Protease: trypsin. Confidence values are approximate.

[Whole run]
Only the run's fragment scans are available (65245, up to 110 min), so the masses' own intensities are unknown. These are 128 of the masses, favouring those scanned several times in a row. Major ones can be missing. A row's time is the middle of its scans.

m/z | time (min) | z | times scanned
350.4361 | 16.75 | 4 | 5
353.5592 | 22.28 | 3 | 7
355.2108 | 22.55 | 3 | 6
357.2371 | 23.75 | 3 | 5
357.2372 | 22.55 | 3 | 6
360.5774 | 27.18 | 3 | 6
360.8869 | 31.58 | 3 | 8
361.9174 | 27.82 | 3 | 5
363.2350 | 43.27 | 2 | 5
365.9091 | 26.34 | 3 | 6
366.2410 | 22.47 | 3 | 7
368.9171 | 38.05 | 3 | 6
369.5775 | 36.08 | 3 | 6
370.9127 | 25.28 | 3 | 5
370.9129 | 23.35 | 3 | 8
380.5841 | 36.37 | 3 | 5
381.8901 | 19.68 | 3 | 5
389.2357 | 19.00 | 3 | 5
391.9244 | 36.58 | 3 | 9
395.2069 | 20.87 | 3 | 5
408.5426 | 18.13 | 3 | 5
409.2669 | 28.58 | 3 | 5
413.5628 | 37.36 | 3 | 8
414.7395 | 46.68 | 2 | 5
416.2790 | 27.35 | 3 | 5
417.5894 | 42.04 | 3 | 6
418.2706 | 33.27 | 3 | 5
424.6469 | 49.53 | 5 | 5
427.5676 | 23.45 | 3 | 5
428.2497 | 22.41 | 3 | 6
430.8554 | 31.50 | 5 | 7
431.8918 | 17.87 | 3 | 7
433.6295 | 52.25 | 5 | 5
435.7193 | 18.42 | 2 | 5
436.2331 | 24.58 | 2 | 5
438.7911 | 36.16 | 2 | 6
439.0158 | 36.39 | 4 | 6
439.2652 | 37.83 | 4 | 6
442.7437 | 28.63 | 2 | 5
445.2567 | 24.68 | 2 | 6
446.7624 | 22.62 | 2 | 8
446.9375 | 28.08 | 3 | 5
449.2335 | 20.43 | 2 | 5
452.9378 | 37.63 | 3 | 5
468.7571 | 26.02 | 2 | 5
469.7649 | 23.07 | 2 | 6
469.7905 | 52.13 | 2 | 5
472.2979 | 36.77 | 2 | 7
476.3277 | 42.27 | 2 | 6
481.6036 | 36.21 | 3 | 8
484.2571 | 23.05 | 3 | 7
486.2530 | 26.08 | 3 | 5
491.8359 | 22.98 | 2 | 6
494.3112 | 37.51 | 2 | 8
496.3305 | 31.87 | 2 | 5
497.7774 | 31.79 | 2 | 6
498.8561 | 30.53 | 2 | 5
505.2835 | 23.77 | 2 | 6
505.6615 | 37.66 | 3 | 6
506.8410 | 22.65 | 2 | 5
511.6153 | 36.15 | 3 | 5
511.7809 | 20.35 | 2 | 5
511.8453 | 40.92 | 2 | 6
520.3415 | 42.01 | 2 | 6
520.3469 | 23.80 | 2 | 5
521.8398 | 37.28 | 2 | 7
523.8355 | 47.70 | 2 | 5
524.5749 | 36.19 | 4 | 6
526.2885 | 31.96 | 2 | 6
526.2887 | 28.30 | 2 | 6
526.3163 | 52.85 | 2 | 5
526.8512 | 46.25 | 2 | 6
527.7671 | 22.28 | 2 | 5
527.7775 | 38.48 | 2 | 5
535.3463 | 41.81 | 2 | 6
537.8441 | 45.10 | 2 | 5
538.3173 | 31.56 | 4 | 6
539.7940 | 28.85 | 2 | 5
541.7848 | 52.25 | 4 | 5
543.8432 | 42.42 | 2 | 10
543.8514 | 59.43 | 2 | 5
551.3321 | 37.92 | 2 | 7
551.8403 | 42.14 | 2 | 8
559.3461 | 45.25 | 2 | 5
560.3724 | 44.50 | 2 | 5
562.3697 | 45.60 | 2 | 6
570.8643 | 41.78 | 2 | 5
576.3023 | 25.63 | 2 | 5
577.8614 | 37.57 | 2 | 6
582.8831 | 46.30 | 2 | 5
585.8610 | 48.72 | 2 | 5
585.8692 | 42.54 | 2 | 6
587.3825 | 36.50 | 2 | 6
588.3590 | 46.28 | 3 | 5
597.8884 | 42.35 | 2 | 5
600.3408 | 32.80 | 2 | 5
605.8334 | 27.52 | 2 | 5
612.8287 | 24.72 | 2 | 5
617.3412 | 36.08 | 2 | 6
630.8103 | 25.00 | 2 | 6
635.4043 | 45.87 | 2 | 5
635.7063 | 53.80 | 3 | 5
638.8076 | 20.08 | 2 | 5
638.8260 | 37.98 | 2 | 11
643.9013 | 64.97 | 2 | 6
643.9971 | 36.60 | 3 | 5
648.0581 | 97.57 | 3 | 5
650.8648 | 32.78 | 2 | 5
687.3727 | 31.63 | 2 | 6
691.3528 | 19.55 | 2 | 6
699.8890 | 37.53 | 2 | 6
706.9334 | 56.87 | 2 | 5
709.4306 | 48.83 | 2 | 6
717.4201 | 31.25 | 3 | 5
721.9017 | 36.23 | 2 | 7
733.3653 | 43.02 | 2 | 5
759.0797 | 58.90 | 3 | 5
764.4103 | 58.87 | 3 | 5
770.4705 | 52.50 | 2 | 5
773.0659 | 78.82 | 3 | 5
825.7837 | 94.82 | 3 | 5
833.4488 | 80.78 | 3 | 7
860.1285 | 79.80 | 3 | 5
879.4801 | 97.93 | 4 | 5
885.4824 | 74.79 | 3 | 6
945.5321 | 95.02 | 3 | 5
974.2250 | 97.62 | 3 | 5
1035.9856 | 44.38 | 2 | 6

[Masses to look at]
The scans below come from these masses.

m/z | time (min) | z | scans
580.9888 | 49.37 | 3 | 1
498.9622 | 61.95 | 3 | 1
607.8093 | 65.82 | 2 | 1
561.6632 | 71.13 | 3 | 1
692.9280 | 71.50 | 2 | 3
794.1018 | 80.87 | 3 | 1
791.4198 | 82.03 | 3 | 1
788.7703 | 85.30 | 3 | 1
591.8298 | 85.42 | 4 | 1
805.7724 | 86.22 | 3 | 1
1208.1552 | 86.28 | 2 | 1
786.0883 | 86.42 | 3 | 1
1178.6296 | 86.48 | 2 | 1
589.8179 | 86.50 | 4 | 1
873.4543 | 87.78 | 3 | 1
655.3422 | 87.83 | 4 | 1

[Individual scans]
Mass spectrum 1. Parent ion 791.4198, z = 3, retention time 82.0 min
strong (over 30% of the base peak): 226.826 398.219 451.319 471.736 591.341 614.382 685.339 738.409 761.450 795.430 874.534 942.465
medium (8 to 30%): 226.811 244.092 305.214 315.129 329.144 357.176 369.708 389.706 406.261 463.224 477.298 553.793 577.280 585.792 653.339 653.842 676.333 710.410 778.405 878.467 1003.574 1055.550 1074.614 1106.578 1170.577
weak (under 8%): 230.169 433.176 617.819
Fragment ions: int DQ 244.092 | tag ion 305.214 | int DQA 315.129 | int QAE 329.144 | int LDQ 357.176 | b1 406.261 | int GM[+15.9949]LD 433.176 | y1 451.319 | b2 477.298 | b3 591.341 | y2 614.382 | a4 710.410 | b4 738.409 | y3 761.450 | b5-17 778.405 | b5 795.430 | y4 874.534 | b6-64 878.467 | b6 942.465 | y5 1003.574 | b7 1055.550 | y6 1074.614 | b8-64 1106.578 | b8 1170.577
Ranked matches: {"[+304.2071]-TANFGM[+15.9949]LDQAEIFYK[+304.2071]": "99%"}

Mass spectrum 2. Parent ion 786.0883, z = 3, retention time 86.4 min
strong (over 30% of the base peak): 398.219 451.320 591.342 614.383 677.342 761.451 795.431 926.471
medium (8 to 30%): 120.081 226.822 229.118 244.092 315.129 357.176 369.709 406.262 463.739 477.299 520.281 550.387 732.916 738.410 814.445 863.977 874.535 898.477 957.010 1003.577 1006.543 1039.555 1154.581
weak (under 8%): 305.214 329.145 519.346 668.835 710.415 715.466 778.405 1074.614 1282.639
Compared with scan 1, this peptide measures about 15.99 Da lighter. The peaks in common include that scan's b4, b5, y1, y2, y3, y4, y5 and y6. Shifted by that mass: scan 1's b6 to 926.471, b7 to 1039.555, b8 to 1154.581.
Fragment ions: immonium F 120.081 | int LD 229.118 | int DQ 244.092 | tag ion 305.214 | int DQA 315.129 | int QAE 329.145 | int LDQ 357.176 | b1 406.262 | y1 451.320 | b2 477.299 | b3 591.342 | y2 614.383 | a4 710.415 | b4 738.410 | y3 761.451 | b5-17 778.405 | b5 795.431 | y4 874.535 | a6 898.477 | b6 926.471 | y5 1003.577 | b7 1039.555 | y6 1074.614 | b8 1154.581 | b9 1282.639
Ranked matches: {"[+304.2071]-TANFGMLDQAEIFYK[+304.2071]": "99%"}

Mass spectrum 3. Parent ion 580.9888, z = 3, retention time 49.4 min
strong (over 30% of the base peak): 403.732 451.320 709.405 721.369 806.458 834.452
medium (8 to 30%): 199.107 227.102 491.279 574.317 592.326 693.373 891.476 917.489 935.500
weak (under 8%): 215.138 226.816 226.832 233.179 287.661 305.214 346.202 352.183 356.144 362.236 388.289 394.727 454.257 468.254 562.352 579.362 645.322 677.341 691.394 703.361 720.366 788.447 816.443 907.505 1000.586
Fragment ions: int TP 199.107 | int LT 215.138 | int PE 227.102 | tag ion 305.214 | y3-18^2 346.202 | int PEE 356.144 | b1 362.236 | y4-18^2 394.727 | y4^2 403.732 | y1 451.320 | y5^2 454.257 | b2 491.279 | y2-18 562.352 | b3-18 574.317 | b3 592.326 | y3-18 691.394 | a4 693.373 | b4-18 703.361 | y3 709.405 | b4 721.369 | y4-18 788.447 | y4 806.458 | b5-18 816.443 | b5 834.452 | y5 907.505 | b6-18 917.489 | b6 935.500
Ranked matches: {"[+304.2071]-GETQ[+0.9840]LTPEEK[+304.2071]": "99%"}

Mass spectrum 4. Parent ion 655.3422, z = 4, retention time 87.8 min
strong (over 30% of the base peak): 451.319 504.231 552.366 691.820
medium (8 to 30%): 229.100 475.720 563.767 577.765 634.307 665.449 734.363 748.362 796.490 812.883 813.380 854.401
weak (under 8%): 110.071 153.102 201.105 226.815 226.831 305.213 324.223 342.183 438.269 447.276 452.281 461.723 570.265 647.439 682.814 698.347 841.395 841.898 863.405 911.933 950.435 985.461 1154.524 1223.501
Fragment ions: immonium H 110.071 | int PM-28 201.105 | int PM 229.100 | tag ion 305.213 | y3-18^2 324.223 | int PML 342.183 | y5-18^2 438.269 | y5^2 447.276 | y1 451.319 | b1 452.281 | b5^2 475.720 | b6^2 504.231 | y2 552.366 | b7^2 577.765 | b8^2 634.307 | y3-18 647.439 | y3 665.449 | b9-18^2 682.814 | b9^2 691.820 | b3 698.347 | b10^2 748.362 | y4 796.490 | b11^2 812.883 | b4 813.380 | b12-18^2 854.401 | b12^2 863.405 | b13^2 911.933 | b5 950.435 | b7 1154.524
Ranked matches: {"[+304.2071]-FMDDHGFLDIETPMLTK[+304.2071]": "99%"}

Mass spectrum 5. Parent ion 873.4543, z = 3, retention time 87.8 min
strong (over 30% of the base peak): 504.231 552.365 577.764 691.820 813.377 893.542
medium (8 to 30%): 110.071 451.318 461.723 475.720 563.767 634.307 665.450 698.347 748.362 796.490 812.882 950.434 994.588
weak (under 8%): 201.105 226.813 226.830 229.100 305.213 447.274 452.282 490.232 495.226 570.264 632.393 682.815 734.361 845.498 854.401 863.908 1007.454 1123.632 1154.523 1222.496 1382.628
The same neutral mass as scan 4, at another charge and at about the same time. Shared peaks include that scan's b9^2, b10^2, b11^2, y1, y2, y3, y4 and y5^2.
Fragment ions: immonium H 110.071 | int PM-28 201.105 | int PM 229.100 | tag ion 305.213 | y5^2 447.274 | y1 451.318 | b1 452.282 | b5^2 475.720 | b6-18^2 495.226 | b6^2 504.231 | y2 552.365 | b7^2 577.764 | b8^2 634.307 | y3 665.450 | b9-18^2 682.815 | b9^2 691.820 | b3 698.347 | b10^2 748.362 | y4 796.490 | b11^2 812.882 | b4 813.377 | b12-18^2 854.401 | y5 893.542 | b5 950.434 | y6 994.588 | b6 1007.454 | y7 1123.632 | b7 1154.523 | b9 1382.628
Ranked matches: {"[+304.2071]-FMDDHGFLDIETPMLTK[+304.2071]": "99%"}

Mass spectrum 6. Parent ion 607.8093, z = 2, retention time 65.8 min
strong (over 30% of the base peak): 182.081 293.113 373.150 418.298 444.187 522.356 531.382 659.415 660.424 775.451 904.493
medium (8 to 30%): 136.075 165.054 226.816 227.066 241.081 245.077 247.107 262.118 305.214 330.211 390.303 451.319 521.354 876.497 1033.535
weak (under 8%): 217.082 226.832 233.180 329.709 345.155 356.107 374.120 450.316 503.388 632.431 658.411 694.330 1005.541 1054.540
Fragment ions: immonium Y 136.075 | y1 182.081 | int ED-28 217.082 | int ED-18 227.066 | int ED 245.077 | y2-18 293.113 | tag ion 305.214 | int EDE-18 356.107 | int EDE 374.120 | a1 390.303 | b1 418.298 | a2 503.388 | b2 531.382 | a3 632.431 | b3 660.424 | b4 775.451 | a5 876.497 | b5 904.493 | a6 1005.541 | b6 1033.535
Ranked matches: {"[+304.2071]-LIEDEEY": "99%"}

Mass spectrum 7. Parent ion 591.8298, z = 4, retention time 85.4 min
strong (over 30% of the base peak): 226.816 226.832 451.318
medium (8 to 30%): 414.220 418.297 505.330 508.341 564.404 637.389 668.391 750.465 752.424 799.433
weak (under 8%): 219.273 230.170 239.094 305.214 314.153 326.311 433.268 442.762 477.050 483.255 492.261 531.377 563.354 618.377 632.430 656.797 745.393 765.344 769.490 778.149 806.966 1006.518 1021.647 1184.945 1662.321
Fragment ions: tag ion 305.214 | y1 451.318 | b2 505.330 | y2 508.341 | y3 637.389 | b3 668.391 | y4 750.465 | b4 799.433
Ranked matches: {"[+304.2071]-SLYMTTVTADNILEGK[+304.2071]": "90%"}

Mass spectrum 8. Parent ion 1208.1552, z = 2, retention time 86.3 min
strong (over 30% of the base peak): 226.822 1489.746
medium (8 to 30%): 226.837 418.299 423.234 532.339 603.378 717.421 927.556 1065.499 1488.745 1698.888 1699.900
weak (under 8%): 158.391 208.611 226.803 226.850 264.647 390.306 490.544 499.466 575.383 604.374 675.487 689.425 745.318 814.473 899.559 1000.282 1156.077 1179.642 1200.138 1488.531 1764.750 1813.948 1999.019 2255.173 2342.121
Fragment ions: a1 390.306 | b1 418.299 | y3 423.234 | b2 532.339 | a3 575.383 | b3 603.378 | a4 689.425 | b4 717.421 | b5 814.473 | a6 899.559 | b6 927.556 | y9 1065.499 | y13 1488.745 | y13 M+1 1489.746 | y15 1698.888 | y15 M+1 1699.900
Ranked matches: {"[+304.2071]-LNANPIPVQVPIGMEDTFR": "90%"}

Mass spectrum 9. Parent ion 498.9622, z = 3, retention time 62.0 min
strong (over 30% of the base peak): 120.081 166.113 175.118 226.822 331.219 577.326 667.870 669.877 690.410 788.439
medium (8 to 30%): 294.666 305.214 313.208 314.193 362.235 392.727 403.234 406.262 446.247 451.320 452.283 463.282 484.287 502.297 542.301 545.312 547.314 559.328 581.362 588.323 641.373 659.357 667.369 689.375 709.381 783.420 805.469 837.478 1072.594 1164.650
Fragment ions: immonium F 120.081 | y2^2 166.113 | y1 175.118 | tag ion 305.214 | y2-18 313.208 | y2-17 314.193 | y2 331.219 | y6^2 403.234 | b1 406.262 | y3 446.247 | b2 463.282 | int VLDR 484.287 | y4-17 542.301 | y9^2 545.312 | y4 559.328 | b3 577.326 | y5-17 641.373 | b4 690.410 | y6-17 788.439 | y6 805.469 | b5 837.478 | y9-17 1072.594 | b8 1164.650
Ranked matches: {"[+304.2071]-TGNIFVLDRR": "99%"}

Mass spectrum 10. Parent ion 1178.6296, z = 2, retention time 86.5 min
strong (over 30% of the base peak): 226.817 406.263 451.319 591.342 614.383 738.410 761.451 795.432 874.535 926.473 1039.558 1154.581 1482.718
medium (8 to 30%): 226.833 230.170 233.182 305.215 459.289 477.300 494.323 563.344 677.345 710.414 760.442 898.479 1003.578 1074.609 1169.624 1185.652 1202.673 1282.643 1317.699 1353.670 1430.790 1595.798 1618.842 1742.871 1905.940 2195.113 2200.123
Same neutral mass as scan 2, at another charge and at about the same time. The peaks in common include scan 2's b8, b9, y1, y2, y3, y4, y5 and y6.
Fragment ions: tag ion 305.215 | b1 406.263 | y1 451.319 | b2-18 459.289 | b2 477.300 | a3 563.344 | b3 591.342 | y2 614.383 | a4 710.414 | b4 738.410 | y3 761.451 | b5 795.432 | y4 874.535 | a6 898.479 | b6 926.473 | y5 1003.578 | b7 1039.558 | y6 1074.609 | b8 1154.581 | prec-18^2 1169.624 | y7-17 1185.652 | y7 1202.673 | b9 1282.643 | y8 1317.699 | b10 1353.670 | y9 1430.790 | b11 1482.718 | b12 1595.798 | y11 1618.842 | b13 1742.871 | b14 1905.940
Ranked matches: {"[+304.2071]-TANFGMLDQAEIFYK[+304.2071]": "99%"}

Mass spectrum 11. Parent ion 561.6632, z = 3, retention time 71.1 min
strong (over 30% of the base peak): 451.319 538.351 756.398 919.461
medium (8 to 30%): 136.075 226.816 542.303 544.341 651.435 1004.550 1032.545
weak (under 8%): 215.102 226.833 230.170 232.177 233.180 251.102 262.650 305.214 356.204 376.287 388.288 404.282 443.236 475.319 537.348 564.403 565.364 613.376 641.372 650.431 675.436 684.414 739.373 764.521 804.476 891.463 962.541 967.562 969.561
Fragment ions: immonium Y 136.075 | int VD 215.102 | b5-18^2 262.650 | tag ion 305.214 | b3 356.204 | b4 443.236 | y1 451.319 | y2 538.351 | b5 542.303 | a6 613.376 | b6 641.372 | y3 651.435 | b7-17 739.373 | b7 756.398 | y4 764.521 | a8 891.463 | b8 919.461 | a9 1004.550 | b9 1032.545
Ranked matches: {"RAQSVVDYLISK[+304.2071]": "99%"}

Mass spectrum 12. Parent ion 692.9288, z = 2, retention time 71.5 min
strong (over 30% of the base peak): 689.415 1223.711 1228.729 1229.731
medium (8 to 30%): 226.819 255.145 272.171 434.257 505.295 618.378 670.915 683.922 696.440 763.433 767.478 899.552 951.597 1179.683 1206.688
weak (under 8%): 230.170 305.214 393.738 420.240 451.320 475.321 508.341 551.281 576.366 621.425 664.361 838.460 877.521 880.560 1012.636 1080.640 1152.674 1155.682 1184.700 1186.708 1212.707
Fragment ions: y2-17 255.145 | y2 272.171 | tag ion 305.214 | b1 434.257 | b2 505.295 | b3 618.378 | prec-18^2 683.922 | b4 689.415 | y6 696.440 | y7 767.478 | y8 880.560 | b6 899.552 | y9 951.597 | b7 1012.636
Ranked matches: {"[+304.2071]-EAIAPLLTPR": "99%"}

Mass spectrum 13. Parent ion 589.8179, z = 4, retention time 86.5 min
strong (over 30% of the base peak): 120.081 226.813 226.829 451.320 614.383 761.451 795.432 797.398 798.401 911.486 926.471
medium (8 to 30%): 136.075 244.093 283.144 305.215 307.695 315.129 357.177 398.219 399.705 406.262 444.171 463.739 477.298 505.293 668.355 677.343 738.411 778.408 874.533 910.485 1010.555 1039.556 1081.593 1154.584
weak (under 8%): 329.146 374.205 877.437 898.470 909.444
Same neutral mass as scan 2, in a different charge state and at about the same time. Recurring here: scan 2's b5, b6, b7, b8, y1, y2, y3 and y4.
Fragment ions: immonium F 120.081 | immonium Y 136.075 | int DQ 244.093 | tag ion 305.215 | y2^2 307.695 | int DQA 315.129 | int QAE 329.146 | int LDQ 357.177 | b1 406.262 | int DQAE 444.171 | y1 451.320 | b2 477.298 | y2 614.383 | b4 738.411 | y3 761.451 | b5-17 778.408 | b5 795.432 | y4 874.533 | b6-17 909.444 | b6 926.471 | b7 1039.556 | b8 1154.584
Ranked matches: {"[+304.2071]-TANFGMLDQAEIFYK[+304.2071]": "99%"}

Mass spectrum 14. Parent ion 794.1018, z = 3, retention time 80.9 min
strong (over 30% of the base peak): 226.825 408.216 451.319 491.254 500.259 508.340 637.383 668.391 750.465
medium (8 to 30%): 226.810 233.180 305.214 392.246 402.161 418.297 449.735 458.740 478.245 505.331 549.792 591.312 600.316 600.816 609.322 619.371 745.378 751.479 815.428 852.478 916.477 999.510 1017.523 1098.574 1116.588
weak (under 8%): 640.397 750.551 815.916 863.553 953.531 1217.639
Compared with scan 7, this peptide measures about 15.99 Da heavier. The peaks in common include scan 7's b2, b3, y1, y2, y3 and y4. Shifted by that mass: that scan's b4 to 815.428.
Fragment ions: tag ion 305.214 | b1 392.246 | int TADN 402.161 | y1 451.319 | b2 505.331 | y2 508.340 | y3-18 619.371 | y3 637.383 | a3 640.397 | b3 668.391 | y4 750.465 | b4 815.428 | b5-64 852.478 | y5 863.553 | b5 916.477 | b6-64 953.531 | b6-18 999.510 | b6 1017.523 | b7-18 1098.574 | b7 1116.588 | b8 1217.639
Ranked matches: {"[+304.2071]-SLYM[+15.9949]TTVTADNILEGK[+304.2071]": "99%"}

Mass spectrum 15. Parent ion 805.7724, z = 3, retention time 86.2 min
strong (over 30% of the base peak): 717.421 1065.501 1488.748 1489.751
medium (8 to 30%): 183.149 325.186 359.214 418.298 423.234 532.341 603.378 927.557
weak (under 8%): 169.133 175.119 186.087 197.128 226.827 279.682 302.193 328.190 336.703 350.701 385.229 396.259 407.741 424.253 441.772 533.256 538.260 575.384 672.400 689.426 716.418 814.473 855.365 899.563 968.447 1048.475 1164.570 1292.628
The same neutral mass as scan 8, in a different charge state and at about the same time. Shared peaks include that scan's b2, b3, b4, b5, b6, y3, y9 and y13.
Fragment ions: int PV-28 169.133 | y1 175.119 | int NA 186.087 | int PV 197.128 | int NPI 325.186 | b1 418.298 | y3 423.234 | int PVQV 424.253 | b2 532.341 | y9^2 533.256 | y4 538.260 | a3 575.384 | b3 603.378 | a4 689.426 | b4 717.421 | b5 814.473 | y7 855.365 | a6 899.563 | b6 927.557 | y8 968.447 | y9-17 1048.475 | y9 1065.501 | y10 1164.570 | y11 1292.628 | y13 1488.748 | y13 M+1 1489.751
Ranked matches: {"[+304.2071]-LNANPIPVQVPIGMEDTFR": "99%"}

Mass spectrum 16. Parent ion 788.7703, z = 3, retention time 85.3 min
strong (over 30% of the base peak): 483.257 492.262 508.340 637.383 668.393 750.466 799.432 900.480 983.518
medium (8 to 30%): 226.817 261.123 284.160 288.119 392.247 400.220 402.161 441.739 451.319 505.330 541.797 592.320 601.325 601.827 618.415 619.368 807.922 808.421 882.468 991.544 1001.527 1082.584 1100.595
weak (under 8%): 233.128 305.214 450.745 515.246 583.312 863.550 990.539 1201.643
Same neutral mass as scan 7, at another charge and at about the same time. Recurring here: scan 7's b2, b3, b4, y1, y2, y3 and y4.
Fragment ions: int TAD 288.119 | tag ion 305.214 | b1 392.247 | int TADN 402.161 | y1 451.319 | b2 505.330 | y2 508.340 | y3-18 619.368 | y3 637.383 | b3 668.393 | y4 750.466 | b4 799.432 | y5 863.550 | b5-18 882.468 | b5 900.480 | b6-18 983.518 | b6 1001.527 | b7-18 1082.584 | b7 1100.595 | b8 1201.643
Ranked matches: {"[+304.2071]-SLYMTTVTADNILEGK[+304.2071]": "99%"}

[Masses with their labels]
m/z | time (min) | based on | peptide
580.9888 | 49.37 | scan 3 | [+304.2071]-GETQ[+0.9840]LTPEEK[+304.2071]
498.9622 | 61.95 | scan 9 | [+304.2071]-TGNIFVLDRR
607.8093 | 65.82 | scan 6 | [+304.2071]-LIEDEEY
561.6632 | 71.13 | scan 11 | RAQSVVDYLISK[+304.2071]
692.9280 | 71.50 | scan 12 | [+304.2071]-EAIAPLLTPR
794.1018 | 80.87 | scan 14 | [+304.2071]-SLYM[+15.9949]TTVTADNILEGK[+304.2071]
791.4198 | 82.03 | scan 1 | [+304.2071]-TANFGM[+15.9949]LDQAEIFYK[+304.2071]
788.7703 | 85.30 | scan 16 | [+304.2071]-SLYMTTVTADNILEGK[+304.2071]
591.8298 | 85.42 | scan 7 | [+304.2071]-SLYMTTVTADNILEGK[+304.2071]
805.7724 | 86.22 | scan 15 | [+304.2071]-LNANPIPVQVPIGMEDTFR
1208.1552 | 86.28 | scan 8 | [+304.2071]-LNANPIPVQVPIGMEDTFR
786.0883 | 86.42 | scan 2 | [+304.2071]-TANFGMLDQAEIFYK[+304.2071]
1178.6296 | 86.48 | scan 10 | [+304.2071]-TANFGMLDQAEIFYK[+304.2071]
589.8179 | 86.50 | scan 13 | [+304.2071]-TANFGMLDQAEIFYK[+304.2071]
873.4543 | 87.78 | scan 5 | [+304.2071]-FMDDHGFLDIETPMLTK[+304.2071]
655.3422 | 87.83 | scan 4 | [+304.2071]-FMDDHGFLDIETPMLTK[+304.2071]